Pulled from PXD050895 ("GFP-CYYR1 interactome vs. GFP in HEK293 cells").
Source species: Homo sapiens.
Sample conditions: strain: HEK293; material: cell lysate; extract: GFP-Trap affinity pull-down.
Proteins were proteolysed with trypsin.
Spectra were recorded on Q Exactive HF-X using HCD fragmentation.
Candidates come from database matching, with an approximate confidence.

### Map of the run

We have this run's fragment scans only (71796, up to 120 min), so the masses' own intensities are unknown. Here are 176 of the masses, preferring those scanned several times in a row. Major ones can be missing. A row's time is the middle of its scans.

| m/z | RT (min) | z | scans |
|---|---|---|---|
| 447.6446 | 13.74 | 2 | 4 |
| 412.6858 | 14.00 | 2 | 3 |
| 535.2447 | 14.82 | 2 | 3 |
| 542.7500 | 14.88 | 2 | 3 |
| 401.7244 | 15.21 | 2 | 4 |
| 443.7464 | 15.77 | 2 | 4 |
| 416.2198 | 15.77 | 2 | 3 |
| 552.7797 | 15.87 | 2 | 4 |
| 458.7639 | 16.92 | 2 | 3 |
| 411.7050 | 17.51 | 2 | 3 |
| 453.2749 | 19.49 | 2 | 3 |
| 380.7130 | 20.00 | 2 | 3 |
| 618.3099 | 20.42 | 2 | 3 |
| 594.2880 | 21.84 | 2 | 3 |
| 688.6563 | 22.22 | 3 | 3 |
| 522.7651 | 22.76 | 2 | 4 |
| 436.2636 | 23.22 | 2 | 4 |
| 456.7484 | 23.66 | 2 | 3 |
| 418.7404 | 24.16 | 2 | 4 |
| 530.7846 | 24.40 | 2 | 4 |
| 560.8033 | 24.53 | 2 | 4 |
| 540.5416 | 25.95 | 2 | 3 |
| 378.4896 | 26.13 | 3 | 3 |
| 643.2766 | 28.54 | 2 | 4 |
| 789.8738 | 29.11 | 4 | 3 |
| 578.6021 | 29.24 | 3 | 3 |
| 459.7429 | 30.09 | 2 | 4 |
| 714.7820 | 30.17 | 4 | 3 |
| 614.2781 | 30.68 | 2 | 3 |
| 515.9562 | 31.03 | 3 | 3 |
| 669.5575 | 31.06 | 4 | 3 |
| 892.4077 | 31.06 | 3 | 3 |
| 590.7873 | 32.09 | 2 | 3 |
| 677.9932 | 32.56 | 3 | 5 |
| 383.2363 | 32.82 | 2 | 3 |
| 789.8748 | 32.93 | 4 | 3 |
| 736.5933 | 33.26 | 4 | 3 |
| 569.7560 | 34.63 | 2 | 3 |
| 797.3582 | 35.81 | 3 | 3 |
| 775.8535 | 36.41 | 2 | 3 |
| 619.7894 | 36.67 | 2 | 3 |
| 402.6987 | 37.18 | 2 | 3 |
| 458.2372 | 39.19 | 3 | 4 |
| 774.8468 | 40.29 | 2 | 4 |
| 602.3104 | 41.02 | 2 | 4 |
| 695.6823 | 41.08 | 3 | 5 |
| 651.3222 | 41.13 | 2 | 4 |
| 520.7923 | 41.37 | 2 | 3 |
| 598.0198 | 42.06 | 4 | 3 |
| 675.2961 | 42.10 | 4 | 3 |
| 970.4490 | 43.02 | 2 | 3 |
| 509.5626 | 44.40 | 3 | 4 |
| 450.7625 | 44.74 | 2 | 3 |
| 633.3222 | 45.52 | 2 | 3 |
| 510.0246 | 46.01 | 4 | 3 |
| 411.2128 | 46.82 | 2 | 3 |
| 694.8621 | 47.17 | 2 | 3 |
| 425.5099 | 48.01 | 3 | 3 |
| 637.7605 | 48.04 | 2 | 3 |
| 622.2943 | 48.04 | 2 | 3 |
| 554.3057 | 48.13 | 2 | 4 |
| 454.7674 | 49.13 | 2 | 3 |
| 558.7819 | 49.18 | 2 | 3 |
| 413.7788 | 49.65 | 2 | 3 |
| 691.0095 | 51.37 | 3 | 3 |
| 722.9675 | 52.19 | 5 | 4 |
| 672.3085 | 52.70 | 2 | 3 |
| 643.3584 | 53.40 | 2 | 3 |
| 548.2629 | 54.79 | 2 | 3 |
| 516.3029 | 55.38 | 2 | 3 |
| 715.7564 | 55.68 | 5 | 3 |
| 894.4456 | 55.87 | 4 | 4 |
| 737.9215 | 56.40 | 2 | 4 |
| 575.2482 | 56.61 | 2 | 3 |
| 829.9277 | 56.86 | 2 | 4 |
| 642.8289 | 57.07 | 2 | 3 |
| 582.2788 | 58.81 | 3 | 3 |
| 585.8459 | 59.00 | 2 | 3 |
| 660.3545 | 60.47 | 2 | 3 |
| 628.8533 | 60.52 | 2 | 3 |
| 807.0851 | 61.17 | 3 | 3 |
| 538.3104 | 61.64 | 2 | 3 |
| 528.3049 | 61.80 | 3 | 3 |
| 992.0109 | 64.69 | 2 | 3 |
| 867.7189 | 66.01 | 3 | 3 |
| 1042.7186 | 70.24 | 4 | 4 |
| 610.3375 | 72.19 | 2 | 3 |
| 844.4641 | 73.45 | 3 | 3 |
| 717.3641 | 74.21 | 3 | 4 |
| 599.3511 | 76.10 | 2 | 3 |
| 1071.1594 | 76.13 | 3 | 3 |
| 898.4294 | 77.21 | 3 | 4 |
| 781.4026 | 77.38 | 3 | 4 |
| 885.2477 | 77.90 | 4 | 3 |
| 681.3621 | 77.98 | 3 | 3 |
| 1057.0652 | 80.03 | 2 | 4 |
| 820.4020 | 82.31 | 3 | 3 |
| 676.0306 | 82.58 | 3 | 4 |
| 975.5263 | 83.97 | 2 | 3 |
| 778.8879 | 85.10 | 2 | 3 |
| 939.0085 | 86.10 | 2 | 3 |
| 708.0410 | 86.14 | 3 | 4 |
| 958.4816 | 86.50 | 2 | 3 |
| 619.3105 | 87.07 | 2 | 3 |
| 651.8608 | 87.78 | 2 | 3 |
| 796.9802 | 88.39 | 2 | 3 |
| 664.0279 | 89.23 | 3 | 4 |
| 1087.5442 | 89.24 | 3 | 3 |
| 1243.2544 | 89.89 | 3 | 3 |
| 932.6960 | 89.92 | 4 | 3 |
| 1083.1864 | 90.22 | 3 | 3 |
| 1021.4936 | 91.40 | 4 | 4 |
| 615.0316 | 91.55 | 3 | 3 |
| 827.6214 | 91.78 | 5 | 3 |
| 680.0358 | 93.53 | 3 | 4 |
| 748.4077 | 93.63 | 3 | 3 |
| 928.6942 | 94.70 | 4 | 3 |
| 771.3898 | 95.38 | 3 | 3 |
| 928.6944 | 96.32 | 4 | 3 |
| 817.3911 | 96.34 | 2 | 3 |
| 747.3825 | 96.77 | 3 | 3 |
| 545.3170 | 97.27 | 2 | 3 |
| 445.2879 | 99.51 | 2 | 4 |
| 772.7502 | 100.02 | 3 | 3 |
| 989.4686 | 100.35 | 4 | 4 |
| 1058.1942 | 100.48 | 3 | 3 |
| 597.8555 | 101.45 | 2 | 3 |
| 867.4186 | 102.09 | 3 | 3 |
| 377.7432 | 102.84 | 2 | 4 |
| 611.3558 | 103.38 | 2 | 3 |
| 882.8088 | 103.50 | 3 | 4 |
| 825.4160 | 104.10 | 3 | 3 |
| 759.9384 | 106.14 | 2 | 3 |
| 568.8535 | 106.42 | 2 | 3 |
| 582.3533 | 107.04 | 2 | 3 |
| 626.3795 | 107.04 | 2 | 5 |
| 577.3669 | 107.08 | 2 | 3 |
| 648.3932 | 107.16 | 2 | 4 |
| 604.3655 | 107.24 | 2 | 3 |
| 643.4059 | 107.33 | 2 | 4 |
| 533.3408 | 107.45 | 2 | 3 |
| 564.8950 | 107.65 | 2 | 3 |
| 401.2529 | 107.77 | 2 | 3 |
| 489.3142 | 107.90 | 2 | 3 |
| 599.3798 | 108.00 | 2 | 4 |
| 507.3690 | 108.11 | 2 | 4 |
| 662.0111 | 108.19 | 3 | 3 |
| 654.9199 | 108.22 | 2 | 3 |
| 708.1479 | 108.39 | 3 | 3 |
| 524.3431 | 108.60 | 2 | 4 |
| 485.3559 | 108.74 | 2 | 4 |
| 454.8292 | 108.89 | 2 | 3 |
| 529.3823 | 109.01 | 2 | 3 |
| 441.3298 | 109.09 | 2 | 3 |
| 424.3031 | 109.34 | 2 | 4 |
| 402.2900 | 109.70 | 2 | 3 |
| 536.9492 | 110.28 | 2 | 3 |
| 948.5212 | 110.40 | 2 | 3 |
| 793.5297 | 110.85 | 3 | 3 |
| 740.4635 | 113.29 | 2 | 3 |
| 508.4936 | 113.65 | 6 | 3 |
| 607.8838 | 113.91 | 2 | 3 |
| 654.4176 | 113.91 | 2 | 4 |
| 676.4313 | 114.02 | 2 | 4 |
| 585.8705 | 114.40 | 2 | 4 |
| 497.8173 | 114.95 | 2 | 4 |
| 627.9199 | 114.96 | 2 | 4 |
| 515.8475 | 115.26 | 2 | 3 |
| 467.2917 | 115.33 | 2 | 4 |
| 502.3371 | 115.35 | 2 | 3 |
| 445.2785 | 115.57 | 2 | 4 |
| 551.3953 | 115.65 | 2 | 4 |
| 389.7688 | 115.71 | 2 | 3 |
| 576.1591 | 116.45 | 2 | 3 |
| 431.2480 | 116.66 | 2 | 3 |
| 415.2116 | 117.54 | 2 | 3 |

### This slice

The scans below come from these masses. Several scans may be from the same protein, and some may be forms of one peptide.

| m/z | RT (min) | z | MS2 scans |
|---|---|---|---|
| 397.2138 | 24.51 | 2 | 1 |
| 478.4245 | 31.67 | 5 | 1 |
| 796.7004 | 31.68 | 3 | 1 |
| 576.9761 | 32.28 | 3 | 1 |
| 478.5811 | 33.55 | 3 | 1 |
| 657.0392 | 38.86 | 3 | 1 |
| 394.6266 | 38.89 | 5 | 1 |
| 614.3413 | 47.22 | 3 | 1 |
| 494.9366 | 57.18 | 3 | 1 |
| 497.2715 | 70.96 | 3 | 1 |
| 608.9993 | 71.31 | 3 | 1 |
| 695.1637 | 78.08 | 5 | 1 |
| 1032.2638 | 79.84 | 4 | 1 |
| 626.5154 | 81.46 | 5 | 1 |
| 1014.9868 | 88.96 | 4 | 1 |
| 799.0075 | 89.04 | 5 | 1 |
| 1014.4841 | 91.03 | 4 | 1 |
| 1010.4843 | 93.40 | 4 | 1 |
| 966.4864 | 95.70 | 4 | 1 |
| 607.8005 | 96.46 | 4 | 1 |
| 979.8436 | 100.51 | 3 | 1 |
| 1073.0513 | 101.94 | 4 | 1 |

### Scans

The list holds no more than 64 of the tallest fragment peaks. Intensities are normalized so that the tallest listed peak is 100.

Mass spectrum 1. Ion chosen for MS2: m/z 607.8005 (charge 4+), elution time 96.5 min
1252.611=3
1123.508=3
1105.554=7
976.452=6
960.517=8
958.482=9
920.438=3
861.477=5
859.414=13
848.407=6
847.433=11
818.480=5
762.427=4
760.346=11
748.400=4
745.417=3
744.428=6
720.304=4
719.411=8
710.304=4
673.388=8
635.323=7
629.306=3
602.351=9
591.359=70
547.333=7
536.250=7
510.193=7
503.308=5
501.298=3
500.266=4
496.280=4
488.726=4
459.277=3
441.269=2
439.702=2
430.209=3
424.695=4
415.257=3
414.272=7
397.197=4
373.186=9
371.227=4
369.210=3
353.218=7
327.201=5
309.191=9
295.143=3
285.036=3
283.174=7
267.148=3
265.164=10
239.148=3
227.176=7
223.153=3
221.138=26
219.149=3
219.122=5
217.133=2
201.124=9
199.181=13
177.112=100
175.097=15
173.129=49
Peptide call: SLDADHAPLQQFFVVMEHCLK (high, 99%)
From: RUN and FYVE domain-containing protein 1 (RUFY1, Q96T51)
Peak assignments:
| m/z | ion |
|---|---|
| 173.129 | a2 |
| 201.124 | b2 |
| 430.209 | y7^2 |
| 500.266 | y4 |
| 629.306 | y5 |
| 710.304 | b7 |
| 760.346 | y6 |
| 859.414 | y7 |
| 920.438 | b9 |
| 958.482 | y8 |
| 1105.554 | y9 |
| 1252.611 | y10 |
Apparently also in the isolation window: ILPFQYVLCAATSPAVK (3+, m/z 607.67): b2 227.176, y4 414.272, y6 602.351, y7 673.388, y8 744.428, y9 847.433, y10 960.517

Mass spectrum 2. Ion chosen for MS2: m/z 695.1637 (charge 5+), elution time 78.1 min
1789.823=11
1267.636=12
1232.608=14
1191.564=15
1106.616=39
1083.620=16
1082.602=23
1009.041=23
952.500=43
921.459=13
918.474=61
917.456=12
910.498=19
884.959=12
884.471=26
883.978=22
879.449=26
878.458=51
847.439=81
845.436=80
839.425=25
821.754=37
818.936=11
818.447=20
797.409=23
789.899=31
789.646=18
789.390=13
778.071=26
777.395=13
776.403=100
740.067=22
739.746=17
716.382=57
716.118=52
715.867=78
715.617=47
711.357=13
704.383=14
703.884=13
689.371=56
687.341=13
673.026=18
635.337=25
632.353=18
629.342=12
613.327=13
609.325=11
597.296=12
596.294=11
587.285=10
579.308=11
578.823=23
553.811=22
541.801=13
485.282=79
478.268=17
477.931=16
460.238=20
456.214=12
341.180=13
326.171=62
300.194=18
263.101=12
Peptide call: SLVQANPEVAMDSIIHMTQHISPTQRAEVIR (fairly high, 90%)
From: Acetyl-CoA carboxylase 1 (ACACA, Q13085)
Peak assignments:
| m/z | ion |
|---|---|
| 300.194 | b3 |
| 326.171 | internal PEV |
| 478.268 | y8-17^2 |
| 578.823 | y10^2 |
| 596.294 | b6-17 |
| 613.327 | b6 |
| 635.337 | y16^3 |
| 673.026 | y17^3 |
| 703.884 | y12^2 |
| 704.383 | y12^2+i |
| 739.746 | y19^3 |
| 778.071 | y20^3 |
| 818.447 | y14^2 |
| 821.754 | y21^3 |
| 839.425 | b8 |
| 845.436 | y22^3 |
| 878.458 | y23^3 |
| 883.978 | y15^2 |
| 921.459 | y24^3 |
| 952.500 | y16^2 |
| 1009.041 | y17^2 |
| 1267.636 | y22^2 |

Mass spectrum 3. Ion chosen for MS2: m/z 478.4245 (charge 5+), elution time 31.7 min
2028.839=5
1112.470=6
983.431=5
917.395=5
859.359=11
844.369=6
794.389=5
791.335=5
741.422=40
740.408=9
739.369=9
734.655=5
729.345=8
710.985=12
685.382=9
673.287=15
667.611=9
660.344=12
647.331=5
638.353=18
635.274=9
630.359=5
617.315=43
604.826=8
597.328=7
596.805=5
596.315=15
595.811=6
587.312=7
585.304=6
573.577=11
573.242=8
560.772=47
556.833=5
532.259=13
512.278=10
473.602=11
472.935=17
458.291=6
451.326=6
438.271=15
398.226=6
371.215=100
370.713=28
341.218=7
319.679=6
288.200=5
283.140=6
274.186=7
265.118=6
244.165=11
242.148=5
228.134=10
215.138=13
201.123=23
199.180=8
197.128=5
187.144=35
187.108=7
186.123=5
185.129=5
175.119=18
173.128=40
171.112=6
Peptide call: VSALNSVHCEHVEDEGESRYK (fairly high, 90%)
From: Acetyl-CoA carboxylase 1 (ACACA, Q13085)
Peak assignments:
| m/z | ion |
|---|---|
| 187.108 | b2 |
| 573.242 | y14^3 |
| 573.577 | y14^3+i |
| 635.274 | y16^3 |
| 673.287 | y17^3 |
| 710.985 | y18^3 |
| 734.655 | y19^3 |
| 739.369 | y6 |
| 859.359 | y14^2 |
| 983.431 | y8 |
| 1112.470 | y9 |

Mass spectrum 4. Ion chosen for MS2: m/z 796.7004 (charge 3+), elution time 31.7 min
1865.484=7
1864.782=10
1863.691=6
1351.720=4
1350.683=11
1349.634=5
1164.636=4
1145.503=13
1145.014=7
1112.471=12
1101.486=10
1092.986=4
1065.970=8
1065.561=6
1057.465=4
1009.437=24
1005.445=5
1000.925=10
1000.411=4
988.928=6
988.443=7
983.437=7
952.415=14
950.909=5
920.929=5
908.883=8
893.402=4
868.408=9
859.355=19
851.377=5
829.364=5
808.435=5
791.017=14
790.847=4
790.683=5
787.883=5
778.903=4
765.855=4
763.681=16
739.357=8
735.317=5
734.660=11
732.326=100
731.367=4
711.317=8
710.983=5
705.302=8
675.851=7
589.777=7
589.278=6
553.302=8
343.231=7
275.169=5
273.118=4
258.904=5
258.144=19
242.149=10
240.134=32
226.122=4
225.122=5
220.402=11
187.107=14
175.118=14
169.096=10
Same neutral mass as scan 3, at another charge and at about the same time. The peaks in common include scan 3's b2, y6, y8, y9, y14^2, y18^3 and y19^3.
Peptide call: VSALNSVHCEHVEDEGESRYK (high, 99%)
From: Acetyl-CoA carboxylase 1 (ACACA, Q13085)
Peak assignments:
| m/z | ion |
|---|---|
| 169.096 | b2-18 |
| 187.107 | b2 |
| 240.134 | b3-18 |
| 258.144 | b3 |
| 553.302 | y4 |
| 589.278 | b11^2 |
| 589.777 | b11^2+i |
| 710.983 | y18^3 |
| 711.317 | y18^3+i |
| 734.660 | y19^3 |
| 739.357 | y6 |
| 790.683 | precursor-18^3 |
| 790.847 | y13^2 |
| 791.017 | precursor-17^3 |
| 808.435 | b8 |
| 851.377 | y7-17 |
| 859.355 | y14^2 |
| 868.408 | y7 |
| 908.883 | y15^2 |
| 952.415 | y16^2 |
| 983.437 | y8 |
| 1000.411 | y17-18^2 |
| 1000.925 | y17-17^2 |
| 1009.437 | y17^2 |
| 1057.465 | y18-17^2 |
| 1065.970 | y18^2 |
| 1092.986 | y19-17^2 |
| 1101.486 | y19^2 |
| 1112.471 | y9 |
| 1145.014 | y20^2 |

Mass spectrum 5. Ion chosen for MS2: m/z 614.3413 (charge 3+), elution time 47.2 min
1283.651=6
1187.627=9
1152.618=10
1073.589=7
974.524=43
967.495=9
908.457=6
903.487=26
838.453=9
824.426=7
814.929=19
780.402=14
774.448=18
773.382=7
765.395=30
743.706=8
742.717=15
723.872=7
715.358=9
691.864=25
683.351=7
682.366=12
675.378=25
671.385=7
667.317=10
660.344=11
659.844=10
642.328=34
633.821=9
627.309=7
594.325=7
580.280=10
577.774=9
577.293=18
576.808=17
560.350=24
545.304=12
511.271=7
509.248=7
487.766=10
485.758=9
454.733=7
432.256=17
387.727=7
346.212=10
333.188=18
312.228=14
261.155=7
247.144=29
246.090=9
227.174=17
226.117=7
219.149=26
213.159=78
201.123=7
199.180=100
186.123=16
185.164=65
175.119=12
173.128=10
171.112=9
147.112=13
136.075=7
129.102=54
Peptide call: VLVFVMGKEGVHGGGLNK (high, 99%)
From: Profilin-2 (PFN2, P35080)
Peak assignments:
| m/z | ion |
|---|---|
| 129.102 | y1-18 |
| 147.112 | y1 |
| 185.164 | a2 |
| 213.159 | b2 |
| 261.155 | y2 |
| 312.228 | b3 |
| 346.212 | internal VFV |
| 545.304 | y6 |
| 576.808 | y12^2 |
| 633.821 | y13-17^2 |
| 642.328 | y13^2 |
| 682.366 | y7 |
| 683.351 | y14-17^2 |
| 691.864 | y14^2 |
| 765.395 | y15^2 |
| 814.929 | y16^2 |
| 838.453 | y9 |
| 967.495 | y10 |
| 1152.618 | y12 |
| 1283.651 | y13 |
Apparently also in the isolation window: IIGAKDHASIQMNVAEVDKVTGR (4+, m/z 613.83): y1 175.119, b2 227.174, y3 333.188, y4 432.256, y5 560.350, y6 675.378, y7 774.448, y8 903.487, y9 974.524, y10 1073.589

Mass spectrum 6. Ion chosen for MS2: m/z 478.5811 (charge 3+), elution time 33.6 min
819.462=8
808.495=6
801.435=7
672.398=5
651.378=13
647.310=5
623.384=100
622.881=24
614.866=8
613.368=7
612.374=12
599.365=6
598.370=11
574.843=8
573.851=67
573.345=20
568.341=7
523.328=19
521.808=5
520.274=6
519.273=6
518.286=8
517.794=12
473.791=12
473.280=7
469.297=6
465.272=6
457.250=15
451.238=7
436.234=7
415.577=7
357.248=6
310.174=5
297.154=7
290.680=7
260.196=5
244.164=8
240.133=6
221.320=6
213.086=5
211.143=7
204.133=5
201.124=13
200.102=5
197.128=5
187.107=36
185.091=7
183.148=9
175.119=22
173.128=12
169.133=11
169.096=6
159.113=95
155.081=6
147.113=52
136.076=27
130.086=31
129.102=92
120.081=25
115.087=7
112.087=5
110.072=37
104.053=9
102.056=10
Peptide call: M(ox)EDIKEVNQALK (fairly high, 90%)
From: RUN and FYVE domain-containing protein 1 (RUFY1, Q96T51)
Peak assignments:
| m/z | ion |
|---|---|
| 102.056 | imm. E |
| 104.053 | imm. M |
| 129.102 | y1-18 |
| 130.086 | y1-17 |
| 147.113 | y1 |
| 213.086 | b2-64 |
| 260.196 | y2 |
| 457.250 | precursor-64^3 |
| 465.272 | y8^2 |
| 521.808 | y9^2 |
| 573.345 | y5 |
| 672.398 | y6 |
| 801.435 | y7 |

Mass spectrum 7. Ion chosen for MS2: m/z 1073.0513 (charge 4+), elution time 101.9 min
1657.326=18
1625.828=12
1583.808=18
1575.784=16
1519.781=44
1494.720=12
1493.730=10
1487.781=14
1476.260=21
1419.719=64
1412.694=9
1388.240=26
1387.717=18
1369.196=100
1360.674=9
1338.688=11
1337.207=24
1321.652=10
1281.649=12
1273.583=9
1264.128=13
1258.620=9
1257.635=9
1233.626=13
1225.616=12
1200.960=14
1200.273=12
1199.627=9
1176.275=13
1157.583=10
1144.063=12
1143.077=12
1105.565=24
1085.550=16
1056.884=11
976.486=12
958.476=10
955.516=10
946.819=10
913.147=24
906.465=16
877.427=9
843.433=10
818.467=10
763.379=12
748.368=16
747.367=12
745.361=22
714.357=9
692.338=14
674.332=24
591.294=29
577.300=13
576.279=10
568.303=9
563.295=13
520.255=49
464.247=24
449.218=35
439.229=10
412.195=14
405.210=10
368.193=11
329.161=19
Peptide call: YVWAATAGGVFQSITPIEIDM(ox)IVGKDREGFFTNGLTLGAK (fairly high, 90%)
From: Profilin-2 (PFN2, P35080)
Peak assignments:
| m/z | ion |
|---|---|
| 329.161 | internal WAA |
| 449.218 | b3 |
| 520.255 | b4 |
| 563.295 | a5 |
| 591.294 | b5 |
| 674.332 | b6-18 |
| 692.338 | b6 |
| 745.361 | b7-18 |
| 763.379 | b7 |
| 877.427 | b9 |
| 913.147 | y25^3 |
| 946.819 | y26^3 |
| 955.516 | y18^2 |
| 958.476 | b10-18 |
| 976.486 | b10 |
| 1085.550 | y20^2 |
| 1105.565 | b11-18 |
| 1143.077 | y21^2 |
| 1176.275 | y33^3 |
| 1199.627 | y22^2 |
| 1233.626 | y35^3 |
| 1264.128 | y23^2 |
| 1337.207 | y25-64^2 |
| 1369.196 | y25^2 |
| 1419.719 | y26^2 |
| 1476.260 | y27^2 |
| 1519.781 | y28^2 |
| 1583.808 | y29^2 |
| 1625.828 | y15 |

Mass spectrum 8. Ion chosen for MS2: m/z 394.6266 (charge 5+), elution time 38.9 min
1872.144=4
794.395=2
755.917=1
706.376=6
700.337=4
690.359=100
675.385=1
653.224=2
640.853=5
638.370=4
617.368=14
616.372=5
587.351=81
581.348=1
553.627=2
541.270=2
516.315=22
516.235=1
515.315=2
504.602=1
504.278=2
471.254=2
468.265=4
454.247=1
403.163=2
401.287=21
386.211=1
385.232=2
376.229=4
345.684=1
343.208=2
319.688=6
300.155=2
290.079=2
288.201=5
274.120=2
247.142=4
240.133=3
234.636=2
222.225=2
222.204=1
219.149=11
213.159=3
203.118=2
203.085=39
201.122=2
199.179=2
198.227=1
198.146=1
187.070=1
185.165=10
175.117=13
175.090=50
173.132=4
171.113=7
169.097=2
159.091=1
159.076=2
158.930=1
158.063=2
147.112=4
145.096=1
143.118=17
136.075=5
Relative to scan 5, the neutral mass is about 128.09 Da heavier. Recurring here: scan 5's b2 and y1. Moved by the same mass, divided by the ion's charge: scan 5's y12^2 to 640.853 (y13^2 here), y13^2 to 706.376 (y14^2 here), y14^2 to 755.917 (y15^2 here).
Peptide call: VLVFVMGKEGVHGGGLNKK (fairly high, 90%)
From: Profilin-2 (PFN2, P35080)
Peak assignments:
| m/z | ion |
|---|---|
| 147.112 | y1 |
| 185.165 | a2 |
| 213.159 | b2 |
| 471.254 | y14^3 |
| 504.278 | y15^3 |
| 616.372 | y6 |
| 640.853 | y13^2 |
| 706.376 | y14^2 |
| 755.917 | y15^2 |
Apparently also in the isolation window: VCADLIR (2+, m/z 395.22): y1 175.117, b2 203.085, b3 274.120, y2 288.201, y3 401.287, y4 516.315, y5 587.351, y6 690.359

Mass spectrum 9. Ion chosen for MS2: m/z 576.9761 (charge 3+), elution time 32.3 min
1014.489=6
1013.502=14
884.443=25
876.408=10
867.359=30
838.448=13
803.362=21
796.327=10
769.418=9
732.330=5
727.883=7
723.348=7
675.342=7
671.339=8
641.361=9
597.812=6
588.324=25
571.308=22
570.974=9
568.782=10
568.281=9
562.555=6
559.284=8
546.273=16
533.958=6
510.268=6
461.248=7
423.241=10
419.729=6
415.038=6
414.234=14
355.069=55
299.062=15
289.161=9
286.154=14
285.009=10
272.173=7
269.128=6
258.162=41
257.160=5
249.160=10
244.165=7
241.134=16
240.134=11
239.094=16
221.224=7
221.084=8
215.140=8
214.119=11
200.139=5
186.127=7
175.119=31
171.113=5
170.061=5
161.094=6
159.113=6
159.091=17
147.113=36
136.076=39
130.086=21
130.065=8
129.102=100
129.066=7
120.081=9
Peptide call: ELRELQDEKAELQK (high, 99%)
From: RUN and FYVE domain-containing protein 1 (RUFY1, Q96T51)
Peak assignments:
| m/z | ion |
|---|---|
| 129.102 | y1-18 |
| 130.086 | y1-17 |
| 147.113 | y1 |
| 215.140 | a2 |
| 257.160 | y2-18 |
| 286.154 | y5-17^2 |
| 414.234 | y7-18^2 |
| 423.241 | y7^2 |
| 510.268 | b4-18 |
| 533.958 | y13^3 |
| 570.974 | precursor-18^3 |
| 571.308 | precursor-17^3 |
| 588.324 | y5 |
| 597.812 | b10-18^2 |
| 641.361 | b5 |
| 671.339 | b11^2 |
| 727.883 | b12^2 |
| 769.418 | b6 |
| 884.443 | b7 |
| 1013.502 | b8 |

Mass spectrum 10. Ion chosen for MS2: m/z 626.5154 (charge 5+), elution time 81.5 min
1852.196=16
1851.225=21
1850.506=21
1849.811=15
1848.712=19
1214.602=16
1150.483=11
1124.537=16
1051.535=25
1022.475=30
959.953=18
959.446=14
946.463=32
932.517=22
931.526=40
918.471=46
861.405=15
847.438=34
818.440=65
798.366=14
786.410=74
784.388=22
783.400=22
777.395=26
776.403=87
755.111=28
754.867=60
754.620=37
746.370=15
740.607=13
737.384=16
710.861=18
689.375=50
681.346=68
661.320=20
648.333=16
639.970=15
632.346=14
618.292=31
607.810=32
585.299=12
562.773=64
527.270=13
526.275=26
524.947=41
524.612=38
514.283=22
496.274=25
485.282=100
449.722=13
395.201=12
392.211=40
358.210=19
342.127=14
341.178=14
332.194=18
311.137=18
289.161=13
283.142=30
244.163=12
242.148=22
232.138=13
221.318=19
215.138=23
Peptide call: IGLAEEIRHMFHVAWVDPEDPYKGYR (low, 60%)
From: Acetyl-CoA carboxylase 1 (ACACA, Q13085), if the peptide is right
Peak assignments:
| m/z | ion |
|---|---|
| 392.211 | y6^2 |
| 395.201 | y3 |
| 449.722 | y7^2 |
| 562.773 | y9^2 |
| 783.400 | y6 |
| 798.366 | y13^2 |
| 1051.535 | b18^2 |
| 1124.537 | y9 |

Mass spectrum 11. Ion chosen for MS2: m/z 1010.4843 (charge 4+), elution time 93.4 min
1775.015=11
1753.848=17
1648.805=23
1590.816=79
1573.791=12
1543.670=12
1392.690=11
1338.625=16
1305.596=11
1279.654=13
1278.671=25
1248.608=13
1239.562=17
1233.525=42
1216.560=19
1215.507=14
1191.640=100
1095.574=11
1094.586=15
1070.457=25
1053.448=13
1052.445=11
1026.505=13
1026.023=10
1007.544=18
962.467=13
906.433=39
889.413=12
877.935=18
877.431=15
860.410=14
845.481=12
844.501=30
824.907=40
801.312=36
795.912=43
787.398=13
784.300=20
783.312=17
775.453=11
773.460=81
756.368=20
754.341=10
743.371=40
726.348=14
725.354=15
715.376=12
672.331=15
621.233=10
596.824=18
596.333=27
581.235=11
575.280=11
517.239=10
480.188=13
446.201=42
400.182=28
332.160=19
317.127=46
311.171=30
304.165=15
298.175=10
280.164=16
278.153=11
Peptide call: NMAYTGYPTAYPAAAPAYNPSLYPTNSPSYAPATLLMK (fairly high, 90%)
From: Isoform 2 of Protein FAM168A (FAM168A, Q92567-2) (or a close relative)
Peak assignments:
| m/z | ion |
|---|---|
| 278.153 | y2 |
| 280.164 | internal PSL-18 |
| 298.175 | internal PSL |
| 311.171 | internal PAAA |
| 317.127 | b3 |
| 332.160 | internal AYP |
| 400.182 | internal PTNS |
| 446.201 | internal PAYN |
| 480.188 | b4 |
| 581.235 | b5 |
| 596.333 | y11^2 |
| 621.233 | b6-17 |
| 773.460 | y7 |
| 783.312 | b7-18 |
| 784.300 | b7-17 |
| 787.398 | y15-17^2 |
| 795.912 | y15^2 |
| 801.312 | b7 |
| 844.501 | y8 |
| 877.431 | y16^2 |
| 877.935 | y16^2+i |
| 1007.544 | y9 |
| 1026.023 | y19^2 |
| 1052.445 | b10-18 |
| 1053.448 | b10-17 |
| 1070.457 | b10 |
| 1094.586 | y10 |
| 1191.640 | y11 |
| 1215.507 | b11-18 |
| 1233.525 | b11 |
| 1248.608 | y23^2 |
| 1278.671 | y12 |
| 1543.670 | b15 |
| 1573.791 | y15-17 |
| 1590.816 | y15 |
| 1753.848 | y16 |

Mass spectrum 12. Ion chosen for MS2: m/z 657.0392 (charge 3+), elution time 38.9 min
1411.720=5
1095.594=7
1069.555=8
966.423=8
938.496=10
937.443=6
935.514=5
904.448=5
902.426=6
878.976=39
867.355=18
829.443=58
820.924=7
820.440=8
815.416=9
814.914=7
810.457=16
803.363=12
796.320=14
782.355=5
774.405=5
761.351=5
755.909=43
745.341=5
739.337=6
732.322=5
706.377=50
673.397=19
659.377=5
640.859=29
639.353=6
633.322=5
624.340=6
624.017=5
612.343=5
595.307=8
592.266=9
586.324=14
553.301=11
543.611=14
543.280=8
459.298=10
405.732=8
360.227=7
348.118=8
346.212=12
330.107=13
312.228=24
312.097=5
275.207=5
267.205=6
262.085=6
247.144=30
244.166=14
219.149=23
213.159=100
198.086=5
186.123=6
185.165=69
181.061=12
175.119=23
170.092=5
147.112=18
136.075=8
The same neutral mass as scan 8, in a different charge state and at about the same time. Shared peaks include scan 8's b2, y1, y13^2, y14^2 and y15^2.
Peptide call: VLVFVMGKEGVHGGGLNKK (high, 99%)
From: Profilin-2 (PFN2, P35080)
Peak assignments:
| m/z | ion |
|---|---|
| 147.112 | y1 |
| 185.165 | a2 |
| 186.123 | internal GK |
| 213.159 | b2 |
| 219.149 | internal VF-28 |
| 247.144 | internal VF |
| 275.207 | y2 |
| 312.228 | b3 |
| 346.212 | internal VFV |
| 360.227 | internal LVF |
| 405.732 | y8^2 |
| 459.298 | b4 |
| 553.301 | y16^3 |
| 586.324 | y17^3 |
| 612.343 | y12^2 |
| 624.017 | y18^3 |
| 640.859 | y13^2 |
| 673.397 | y7 |
| 706.377 | y14^2 |
| 755.909 | y15^2 |
| 810.457 | y8 |
| 820.440 | y16-18^2 |
| 820.924 | y16-17^2 |
| 829.443 | y16^2 |
| 878.976 | y17^2 |
| 935.514 | y18^2 |
| 1095.594 | y11 |

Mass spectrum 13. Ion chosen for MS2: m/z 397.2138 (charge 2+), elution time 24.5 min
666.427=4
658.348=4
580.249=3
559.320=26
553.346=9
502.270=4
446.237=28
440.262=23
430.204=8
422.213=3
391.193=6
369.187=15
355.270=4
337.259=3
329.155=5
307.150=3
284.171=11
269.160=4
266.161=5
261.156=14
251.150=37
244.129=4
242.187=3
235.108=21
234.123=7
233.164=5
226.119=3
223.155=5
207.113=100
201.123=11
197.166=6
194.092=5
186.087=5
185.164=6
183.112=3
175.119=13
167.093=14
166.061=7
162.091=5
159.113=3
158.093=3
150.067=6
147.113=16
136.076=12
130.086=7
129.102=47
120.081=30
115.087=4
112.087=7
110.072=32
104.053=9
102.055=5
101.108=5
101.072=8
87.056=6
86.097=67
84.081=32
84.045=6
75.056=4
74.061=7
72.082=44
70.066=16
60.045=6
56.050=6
Peptide call: SFIGQNK (fairly high, 95%)
From: RUN and FYVE domain-containing protein 1 (RUFY1, Q96T51)
Peak assignments:
| m/z | ion |
|---|---|
| 60.045 | a1 |
| 84.045 | imm. Q-17 |
| 84.081 | imm. K-17 |
| 86.097 | imm. L/I |
| 87.056 | imm. N |
| 101.072 | imm. Q |
| 101.108 | imm. K |
| 120.081 | imm. F |
| 129.102 | y1-18 |
| 130.086 | y1-17 |
| 147.113 | y1 |
| 207.113 | a2 |
| 235.108 | b2 |
| 244.129 | y2-17 |
| 261.156 | y2 |
| 446.237 | y4 |
| 559.320 | y5 |

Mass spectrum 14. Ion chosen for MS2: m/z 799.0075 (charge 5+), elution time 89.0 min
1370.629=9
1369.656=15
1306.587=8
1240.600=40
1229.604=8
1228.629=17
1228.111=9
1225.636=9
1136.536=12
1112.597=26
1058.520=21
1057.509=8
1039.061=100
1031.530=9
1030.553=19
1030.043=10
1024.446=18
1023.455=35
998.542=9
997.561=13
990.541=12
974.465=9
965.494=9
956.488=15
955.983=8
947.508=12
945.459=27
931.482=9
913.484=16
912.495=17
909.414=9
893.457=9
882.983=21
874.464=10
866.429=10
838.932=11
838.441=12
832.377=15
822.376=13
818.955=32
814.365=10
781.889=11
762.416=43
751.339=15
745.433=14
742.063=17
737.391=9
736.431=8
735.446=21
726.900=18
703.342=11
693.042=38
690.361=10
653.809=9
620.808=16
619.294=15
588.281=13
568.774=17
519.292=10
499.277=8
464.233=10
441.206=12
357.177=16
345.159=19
Peptide call: KEMAQYASNITSVLCQFPSQQIANILDSHAATLNRK (fairly high, 90%)
From: Acetyl-CoA carboxylase 1 (ACACA, Q13085)
Peak assignments:
| m/z | ion |
|---|---|
| 345.159 | internal LCQ |
| 441.206 | internal PSQQ |
| 499.277 | y9^2 |
| 568.774 | b10^2 |
| 588.281 | b5 |
| 619.294 | b11^2 |
| 653.809 | b12-18^2 |
| 693.042 | y19^3 |
| 703.342 | b13-18^2 |
| 726.900 | y13^2 |
| 742.063 | y20^3 |
| 751.339 | b6 |
| 762.416 | y14^2 |
| 818.955 | y15^2 |
| 822.376 | b7 |
| 874.464 | y16-17^2 |
| 882.983 | y16^2 |
| 909.414 | b8 |
| 990.541 | y18^2 |
| 997.561 | y9 |
| 1023.455 | b9 |
| 1030.043 | y19-18^2 |
| 1030.553 | y19-17^2 |
| 1039.061 | y19^2 |
| 1112.597 | y10 |
| 1136.536 | b10 |
| 1228.111 | y22^2 |
| 1306.587 | b12-18 |

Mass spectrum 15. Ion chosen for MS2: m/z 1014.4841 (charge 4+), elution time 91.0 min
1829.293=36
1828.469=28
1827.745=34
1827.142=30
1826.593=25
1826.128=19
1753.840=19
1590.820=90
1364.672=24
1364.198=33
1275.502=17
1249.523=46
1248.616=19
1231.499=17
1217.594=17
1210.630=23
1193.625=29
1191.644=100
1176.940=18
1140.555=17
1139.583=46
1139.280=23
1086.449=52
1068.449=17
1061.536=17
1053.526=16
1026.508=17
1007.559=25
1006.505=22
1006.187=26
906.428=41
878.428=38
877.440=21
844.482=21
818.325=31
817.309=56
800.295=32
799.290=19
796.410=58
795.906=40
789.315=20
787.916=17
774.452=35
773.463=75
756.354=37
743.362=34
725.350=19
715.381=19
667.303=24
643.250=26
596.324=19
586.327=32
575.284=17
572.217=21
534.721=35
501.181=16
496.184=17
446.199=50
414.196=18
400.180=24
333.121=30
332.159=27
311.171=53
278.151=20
Against scan 11, this peptide measures about 16.00 Da heavier. The peaks in common include that scan's y9, y11, y11^2, y15, y15^2, y16, y16^2 and y23^2. Shifted by that mass: that scan's b3 to 333.121, b4 to 496.184, b7 to 817.309, b10 to 1086.449, b11 to 1249.523.
Peptide call: NM(ox)AYTGYPTAYPAAAPAYNPSLYPTNSPSYAPATLLMK (fairly high, 90%)
From: Isoform 2 of Protein FAM168A (FAM168A, Q92567-2) (or a close relative)
Peak assignments:
| m/z | ion |
|---|---|
| 278.151 | y2 |
| 311.171 | internal PAAA |
| 332.159 | internal AYP |
| 333.121 | b3 |
| 400.180 | internal PTNS |
| 446.199 | internal PAYN |
| 496.184 | b4 |
| 596.324 | y11^2 |
| 773.463 | y7 |
| 789.315 | a7 |
| 795.906 | y15^2 |
| 796.410 | y15^2+i |
| 799.290 | b7-18 |
| 800.295 | b7-17 |
| 817.309 | b7 |
| 844.482 | y8 |
| 877.440 | y16^2 |
| 1007.559 | y9 |
| 1068.449 | b10-18 |
| 1086.449 | b10 |
| 1191.644 | y11 |
| 1231.499 | b11-18 |
| 1248.616 | y23^2 |
| 1249.523 | b11 |
| 1590.820 | y15 |
| 1753.840 | y16 |

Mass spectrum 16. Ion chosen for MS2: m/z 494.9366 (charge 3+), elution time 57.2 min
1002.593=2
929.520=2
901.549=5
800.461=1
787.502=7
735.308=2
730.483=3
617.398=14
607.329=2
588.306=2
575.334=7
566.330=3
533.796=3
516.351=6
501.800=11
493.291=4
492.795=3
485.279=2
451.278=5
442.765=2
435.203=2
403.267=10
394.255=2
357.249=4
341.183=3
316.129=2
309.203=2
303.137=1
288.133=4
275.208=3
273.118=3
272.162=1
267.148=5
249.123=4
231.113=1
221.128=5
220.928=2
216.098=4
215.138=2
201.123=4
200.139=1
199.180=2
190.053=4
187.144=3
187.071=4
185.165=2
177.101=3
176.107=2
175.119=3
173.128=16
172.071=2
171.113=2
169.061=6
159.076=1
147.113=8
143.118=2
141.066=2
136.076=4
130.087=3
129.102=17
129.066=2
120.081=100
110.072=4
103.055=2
Peptide call: EGFFTNGLTLGAKK (high, 99%)
From: Profilin-2 (PFN2, P35080)
Peak assignments:
| m/z | ion |
|---|---|
| 120.081 | imm. F |
| 129.066 | internal GA |
| 129.102 | y1-18 |
| 130.087 | y1-17 |
| 143.118 | internal GL-28 |
| 147.113 | y1 |
| 159.076 | a2 |
| 169.061 | b2-18 |
| 171.113 | internal GL |
| 172.071 | internal NG |
| 187.071 | b2 |
| 187.144 | internal LT-28 |
| 200.139 | internal AK |
| 215.138 | internal LT |
| 216.098 | internal TN |
| 221.128 | internal FT-28 |
| 231.113 | internal FT-18 |
| 249.123 | internal FT |
| 272.162 | internal GLT |
| 273.118 | internal TNG |
| 275.208 | y2 |
| 309.203 | y6^2 |
| 316.129 | b3-18 |
| 394.255 | y8^2 |
| 403.267 | y4 |
| 442.765 | y9-17^2 |
| 451.278 | y9^2 |
| 492.795 | y10-18^2 |
| 493.291 | y10-17^2 |
| 501.800 | y10^2 |
| 516.351 | y5 |
| 566.330 | y11-18^2 |
| 575.334 | y11^2 |
| 617.398 | y6 |
| 730.483 | y7 |
| 735.308 | b7-18 |
| 787.502 | y8 |
| 901.549 | y9 |
| 1002.593 | y10 |

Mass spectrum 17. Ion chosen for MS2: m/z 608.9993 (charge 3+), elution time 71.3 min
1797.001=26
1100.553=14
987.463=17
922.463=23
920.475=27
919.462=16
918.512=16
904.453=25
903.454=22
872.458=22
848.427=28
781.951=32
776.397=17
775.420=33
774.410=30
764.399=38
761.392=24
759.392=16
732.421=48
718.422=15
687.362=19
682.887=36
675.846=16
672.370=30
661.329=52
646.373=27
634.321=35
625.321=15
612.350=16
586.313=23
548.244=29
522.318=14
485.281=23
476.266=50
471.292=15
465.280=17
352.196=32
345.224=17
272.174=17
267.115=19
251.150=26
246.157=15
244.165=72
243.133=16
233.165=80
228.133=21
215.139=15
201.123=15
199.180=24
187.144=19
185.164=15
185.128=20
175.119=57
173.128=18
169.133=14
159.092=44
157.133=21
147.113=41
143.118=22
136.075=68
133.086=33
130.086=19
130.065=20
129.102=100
Peptide call: LFTIHLIDANTDNLPK (high, 98%)
From: E3 ubiquitin-protein ligase SMURF1 (SMURF1, Q9HCE7)
Peak assignments:
| m/z | ion |
|---|---|
| 129.102 | y1-18 |
| 130.086 | y1-17 |
| 147.113 | y1 |
| 233.165 | a2 |
| 244.165 | y2 |
| 352.196 | internal TIH |
| 465.280 | internal TIHL |
| 471.292 | y4 |
| 586.313 | y5 |
| 612.350 | b5 |
| 675.846 | y12^2 |
| 687.362 | y6 |
| 774.410 | y14-17^2 |
| 872.458 | y8 |
| 987.463 | y9 |
| 1100.553 | y10 |
Apparently also in the isolation window: RFDEILEASDGIMVAR (3+, m/z 607.98): y1 175.119, y2 246.157, y3 345.224, y4 476.266, b4 548.244, b5 661.329, y7 761.392, y8 848.427, b7 903.454, y9 919.462

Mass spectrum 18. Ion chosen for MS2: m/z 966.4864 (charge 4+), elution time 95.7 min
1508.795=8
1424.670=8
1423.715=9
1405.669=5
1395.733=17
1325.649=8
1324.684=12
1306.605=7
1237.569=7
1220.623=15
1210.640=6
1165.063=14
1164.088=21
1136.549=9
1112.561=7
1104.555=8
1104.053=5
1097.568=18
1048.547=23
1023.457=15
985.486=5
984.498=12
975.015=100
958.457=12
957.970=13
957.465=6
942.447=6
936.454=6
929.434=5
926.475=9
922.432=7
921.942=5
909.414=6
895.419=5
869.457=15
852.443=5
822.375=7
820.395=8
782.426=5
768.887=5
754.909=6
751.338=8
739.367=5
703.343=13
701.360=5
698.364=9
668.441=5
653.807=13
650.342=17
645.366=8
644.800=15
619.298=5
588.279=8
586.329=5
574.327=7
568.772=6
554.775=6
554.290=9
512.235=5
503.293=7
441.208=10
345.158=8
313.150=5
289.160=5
Against scan 14, this peptide measures about 128.08 Da lighter. The peaks in common include scan 14's b5, b6, b7, b8, b9, b10, b10^2 and b11^2. Moved by the same mass, divided by the ion's charge: scan 14's y9 to 869.457 (y8 here), y10 to 984.498 (y9 here), y14^2 to 698.364 (y13^2 here), y15^2 to 754.909 (y14^2 here), y19^2 to 975.015 (y18^2 here).
Peptide call: KEMAQYASNITSVLCQFPSQQIANILDSHAATLNR (high, 99%)
From: Acetyl-CoA carboxylase 1 (ACACA, Q13085)
Peak assignments:
| m/z | ion |
|---|---|
| 289.160 | y2 |
| 313.150 | internal PSQ |
| 345.158 | internal LCQ |
| 441.208 | internal PSQQ |
| 503.293 | y4 |
| 512.235 | b9^2 |
| 554.290 | internal PSQQI |
| 568.772 | b10^2 |
| 574.327 | y5 |
| 588.279 | b5 |
| 619.298 | b11^2 |
| 645.366 | y6 |
| 650.342 | y18^3 |
| 653.807 | b12-18^2 |
| 698.364 | y13^2 |
| 703.343 | b13-18^2 |
| 751.338 | b6 |
| 754.909 | y14^2 |
| 768.887 | b14^2 |
| 782.426 | y7 |
| 820.395 | b15^2 |
| 822.375 | b7 |
| 852.443 | y8-17 |
| 869.457 | y8 |
| 909.414 | b8 |
| 926.475 | y17^2 |
| 957.970 | b17^2 |
| 975.015 | y18^2 |
| 984.498 | y9 |
| 1023.457 | b9 |
| 1048.547 | y19^2 |
| 1097.568 | y10 |
| 1104.053 | y20-17^2 |
| 1104.555 | y20-17^2+i |
| 1112.561 | y20^2 |
| 1136.549 | b10 |
| 1164.088 | y21^2 |
| 1210.640 | y11 |
| 1220.623 | y22^2 |
| 1237.569 | b11 |
| 1306.605 | b12-18 |
| 1324.684 | y12 |
| 1395.733 | y13 |
| 1405.669 | b13-18 |
| 1508.795 | y14 |

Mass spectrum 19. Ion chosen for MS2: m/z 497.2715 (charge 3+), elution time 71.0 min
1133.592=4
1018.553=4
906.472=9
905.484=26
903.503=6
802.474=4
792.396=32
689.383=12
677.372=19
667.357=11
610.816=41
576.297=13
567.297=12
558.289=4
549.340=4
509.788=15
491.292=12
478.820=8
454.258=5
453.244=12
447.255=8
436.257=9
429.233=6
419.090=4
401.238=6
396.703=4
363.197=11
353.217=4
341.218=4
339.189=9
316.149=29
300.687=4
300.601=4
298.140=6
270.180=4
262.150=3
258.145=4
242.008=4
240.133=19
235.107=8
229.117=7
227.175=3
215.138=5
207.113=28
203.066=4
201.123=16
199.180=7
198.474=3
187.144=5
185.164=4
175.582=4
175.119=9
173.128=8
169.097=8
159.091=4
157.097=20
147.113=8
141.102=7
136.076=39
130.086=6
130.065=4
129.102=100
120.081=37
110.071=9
Peptide call: GVISDILDWKTSR (high, 99%)
From: Acetyl-CoA carboxylase 1 (ACACA, Q13085)
Peak assignments:
| m/z | ion |
|---|---|
| 129.102 | a2 |
| 157.097 | b2 |
| 159.091 | imm. W |
| 173.128 | internal IS-28 |
| 175.119 | y1 |
| 199.180 | internal IL-28 |
| 201.123 | internal IS |
| 203.066 | internal SD |
| 227.175 | internal IL |
| 229.117 | internal DI |
| 262.150 | y2 |
| 270.180 | b3 |
| 298.140 | internal ISD-18 |
| 316.149 | internal ISD |
| 339.189 | y5^2 |
| 363.197 | y3 |
| 396.703 | y6^2 |
| 429.233 | internal ISDI |
| 453.244 | y7^2 |
| 491.292 | y4 |
| 509.788 | y8^2 |
| 558.289 | y9-18^2 |
| 567.297 | y9^2 |
| 610.816 | y10^2 |
| 667.357 | y11^2 |
| 677.372 | y5 |
| 792.396 | y6 |
| 905.484 | y7 |
| 1133.592 | y9 |

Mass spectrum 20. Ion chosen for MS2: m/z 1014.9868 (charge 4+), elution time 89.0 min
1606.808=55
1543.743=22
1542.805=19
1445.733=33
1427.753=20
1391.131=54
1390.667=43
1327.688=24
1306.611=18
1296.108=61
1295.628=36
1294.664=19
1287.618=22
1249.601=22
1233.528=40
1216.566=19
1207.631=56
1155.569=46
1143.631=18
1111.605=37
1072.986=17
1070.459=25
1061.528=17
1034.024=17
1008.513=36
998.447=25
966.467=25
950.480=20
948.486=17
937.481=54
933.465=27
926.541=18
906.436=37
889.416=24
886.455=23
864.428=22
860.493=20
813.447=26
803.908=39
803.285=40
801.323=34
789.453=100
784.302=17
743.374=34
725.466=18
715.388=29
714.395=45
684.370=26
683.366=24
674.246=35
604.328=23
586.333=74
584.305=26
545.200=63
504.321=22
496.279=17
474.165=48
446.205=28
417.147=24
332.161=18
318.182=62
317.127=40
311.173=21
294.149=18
Peptide call: NMAYTGYPTAYPAAAPAYNPSLYPTNSPSYAPATLLM(ox)K picked at isotope +2 (fairly high, 85%)
From: Isoform 2 of Protein FAM168A (FAM168A, Q92567-2) (or a close relative)
Peak assignments:
| m/z | ion |
|---|---|
| 294.149 | y2 |
| 311.173 | internal PAAA |
| 317.127 | b3 |
| 332.161 | internal AYP |
| 446.205 | internal PAYN |
| 604.328 | y11^2 |
| 784.302 | b7-17 |
| 789.453 | y7 |
| 801.323 | b7 |
| 803.908 | y15^2 |
| 860.493 | y8 |
| 933.465 | y17-17^2 |
| 1034.024 | y19^2 |
| 1070.459 | b10 |
| 1207.631 | y11 |
| 1233.528 | b11 |
| 1294.664 | y12 |
| 1542.805 | y15-64 |
| 1606.808 | y15 |

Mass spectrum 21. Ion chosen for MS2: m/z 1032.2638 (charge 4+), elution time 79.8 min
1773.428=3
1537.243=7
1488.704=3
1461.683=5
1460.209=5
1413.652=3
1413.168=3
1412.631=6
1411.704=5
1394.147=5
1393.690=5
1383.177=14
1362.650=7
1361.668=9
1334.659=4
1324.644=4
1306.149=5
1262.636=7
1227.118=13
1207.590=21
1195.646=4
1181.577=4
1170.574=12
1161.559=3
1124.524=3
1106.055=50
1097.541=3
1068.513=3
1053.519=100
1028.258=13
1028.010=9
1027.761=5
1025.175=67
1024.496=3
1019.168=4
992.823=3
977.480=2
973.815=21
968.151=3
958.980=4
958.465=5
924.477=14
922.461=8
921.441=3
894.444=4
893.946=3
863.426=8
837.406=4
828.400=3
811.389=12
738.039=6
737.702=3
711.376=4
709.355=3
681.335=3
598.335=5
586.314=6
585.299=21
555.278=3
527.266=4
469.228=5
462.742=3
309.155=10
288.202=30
Peptide call: GRELEPELEPGPGPGSALEPGEEFEIVDRSQLPGPGDLR (fairly high, 90%)
From: RUN and FYVE domain-containing protein 1 (RUFY1, Q96T51)
Peak assignments:
| m/z | ion |
|---|---|
| 288.202 | y2 |
| 309.155 | internal PGPG |
| 462.742 | b8^2 |
| 469.228 | internal ELEP |
| 527.266 | b9^2 |
| 555.278 | internal PGSALE |
| 585.299 | b5 |
| 598.335 | y11^2 |
| 681.335 | b13^2 |
| 711.376 | y7 |
| 737.702 | y20^3 |
| 738.039 | y20^3+i |
| 811.389 | b7 |
| 828.400 | b17-18^2 |
| 837.406 | b17^2 |
| 893.946 | b18^2 |
| 894.444 | b18^2+i |
| 922.461 | y26^3 |
| 924.477 | b8 |
| 958.465 | b19^2 |
| 973.815 | y28^3 |
| 992.823 | y29^3 |
| 1025.175 | y30^3 |
| 1027.761 | precursor-18^4 |
| 1028.010 | precursor-17^4 |
| 1028.258 | precursor-17^4+i |
| 1053.519 | b9 |
| 1097.541 | y20-17^2 |
| 1106.055 | y20^2 |
| 1161.559 | y21-18^2 |
| 1170.574 | y21^2 |
| 1195.646 | y11 |
| 1207.590 | b11 |
| 1227.118 | y22^2 |
| 1262.636 | y23^2 |
| 1306.149 | y24^2 |
| 1334.659 | y25^2 |
| 1361.668 | b13 |
| 1383.177 | y26^2 |
| 1411.704 | y27^2 |
| 1460.209 | y28^2 |
| 1537.243 | y30^2 |

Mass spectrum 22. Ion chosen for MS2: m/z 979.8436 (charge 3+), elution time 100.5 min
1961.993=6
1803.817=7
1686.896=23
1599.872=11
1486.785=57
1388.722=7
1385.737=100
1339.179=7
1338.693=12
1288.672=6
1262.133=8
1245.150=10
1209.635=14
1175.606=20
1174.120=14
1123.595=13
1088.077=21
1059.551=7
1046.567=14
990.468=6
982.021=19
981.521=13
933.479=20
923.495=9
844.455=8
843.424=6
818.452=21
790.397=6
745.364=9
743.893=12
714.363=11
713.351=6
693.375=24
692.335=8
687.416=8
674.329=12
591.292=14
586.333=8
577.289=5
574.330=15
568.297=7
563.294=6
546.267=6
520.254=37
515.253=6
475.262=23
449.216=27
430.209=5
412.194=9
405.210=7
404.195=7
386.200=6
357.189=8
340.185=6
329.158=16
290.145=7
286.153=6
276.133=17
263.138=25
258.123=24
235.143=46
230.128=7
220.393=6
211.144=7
Relative to scan 7, this peptide measures about 1351.67 Da lighter. Recurring here: scan 7's b3, b4, b5 and b6. Moved by the same mass, divided by the ion's charge: that scan's y25^2 to 693.375 (y12^2 here), y26^2 to 743.893 (y13^2 here).
Peptide call: YVWAATAGGVFQSITPIEIDMIVGKDR (high, 99%)
From: Profilin-2 (PFN2, P35080)
Peak assignments:
| m/z | ion |
|---|---|
| 211.144 | internal PI |
| 230.128 | internal WA-28 |
| 235.143 | a2 |
| 258.123 | internal WA |
| 263.138 | b2 |
| 276.133 | internal FQ |
| 286.153 | internal VW |
| 290.145 | y2 |
| 329.158 | internal WAA |
| 340.185 | internal PIE |
| 357.189 | internal VWA |
| 430.209 | internal WAAT |
| 449.216 | b3 |
| 475.262 | y4 |
| 520.254 | b4 |
| 563.294 | a5 |
| 568.297 | internal PIEID |
| 574.330 | y5 |
| 591.292 | b5 |
| 674.329 | b6-18 |
| 687.416 | y6 |
| 692.335 | b6 |
| 693.375 | y12^2 |
| 743.893 | y13^2 |
| 745.364 | b7-18 |
| 818.452 | y7 |
| 933.479 | y8 |
| 981.521 | y17^2 |
| 982.021 | y17^2+i |
| 1046.567 | y9 |
| 1059.551 | y19^2 |
| 1088.077 | y20^2 |
| 1123.595 | y21^2 |
| 1174.120 | y22^2 |
| 1175.606 | y10 |
| 1209.635 | y23^2 |
| 1245.150 | y24^2 |
| 1288.672 | y11 |
| 1385.737 | y12 |
| 1486.785 | y13 |
| 1599.872 | y14 |
| 1686.896 | y15 |

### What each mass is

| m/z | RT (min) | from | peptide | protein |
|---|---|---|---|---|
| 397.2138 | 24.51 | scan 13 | SFIGQNK | RUFY1 |
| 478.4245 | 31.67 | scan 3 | VSALNSVHCEHVEDEGESRYK | ACACA |
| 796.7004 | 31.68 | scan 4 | VSALNSVHCEHVEDEGESRYK | ACACA |
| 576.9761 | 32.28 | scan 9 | ELRELQDEKAELQK | RUFY1 |
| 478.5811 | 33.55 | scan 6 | M(ox)EDIKEVNQALK | RUFY1 |
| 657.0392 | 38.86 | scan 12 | VLVFVMGKEGVHGGGLNKK | PFN2 |
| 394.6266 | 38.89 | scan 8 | VLVFVMGKEGVHGGGLNKK | PFN2 |
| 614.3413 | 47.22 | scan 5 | VLVFVMGKEGVHGGGLNK | PFN2 |
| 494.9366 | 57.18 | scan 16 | EGFFTNGLTLGAKK | PFN2 |
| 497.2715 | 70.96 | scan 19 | GVISDILDWKTSR | ACACA |
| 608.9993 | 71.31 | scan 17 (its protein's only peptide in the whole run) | LFTIHLIDANTDNLPK | SMURF1 (rests on one peptide) |
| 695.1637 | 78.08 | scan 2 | SLVQANPEVAMDSIIHMTQHISPTQRAEVIR | ACACA |
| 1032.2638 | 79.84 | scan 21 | GRELEPELEPGPGPGSALEPGEEFEIVDRSQLPGPGDLR | RUFY1 |
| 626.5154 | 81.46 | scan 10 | IGLAEEIRHMFHVAWVDPEDPYKGYR (uncertain) | ACACA, if the peptide is right |
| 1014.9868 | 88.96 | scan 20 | NMAYTGYPTAYPAAAPAYNPSLYPTNSPSYAPATLLM(ox)K picked at isotope +2 | FAM168A (or a close relative) |
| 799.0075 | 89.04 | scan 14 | KEMAQYASNITSVLCQFPSQQIANILDSHAATLNRK | ACACA |
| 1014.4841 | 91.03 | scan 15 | NM(ox)AYTGYPTAYPAAAPAYNPSLYPTNSPSYAPATLLMK | FAM168A (or a close relative) |
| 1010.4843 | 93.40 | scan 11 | NMAYTGYPTAYPAAAPAYNPSLYPTNSPSYAPATLLMK | FAM168A (or a close relative) |
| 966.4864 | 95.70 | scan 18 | KEMAQYASNITSVLCQFPSQQIANILDSHAATLNR | ACACA |
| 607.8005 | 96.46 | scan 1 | SLDADHAPLQQFFVVMEHCLK | RUFY1 |
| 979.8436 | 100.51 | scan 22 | YVWAATAGGVFQSITPIEIDMIVGKDR | PFN2 |
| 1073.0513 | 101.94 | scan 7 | YVWAATAGGVFQSITPIEIDM(ox)IVGKDREGFFTNGLTLGAK | PFN2 |

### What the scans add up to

- Scans 1, 6, 9, 13 and 21: 5 peptides of RUN and FYVE domain-containing protein 1 (RUFY1, Q96T51). These scans cover residues 13-51, 137-157, 165-171, 588-601 and 624-635 of its 708 residues.
- Scans 2, 3, 4, 14, 18 and 19: 5 peptides of Acetyl-CoA carboxylase 1 (ACACA, Q13085). These scans cover residues 920-955, 1761-1781, 2200-2212 and 2306-2336 of its 2346 residues. Scan 10 may belong here too.
- Scans 5, 7, 8, 12, 16 and 22: 5 peptides of Profilin-2 (PFN2, P35080). These scans cover residues 30-70 and 109-127 of its 140 residues.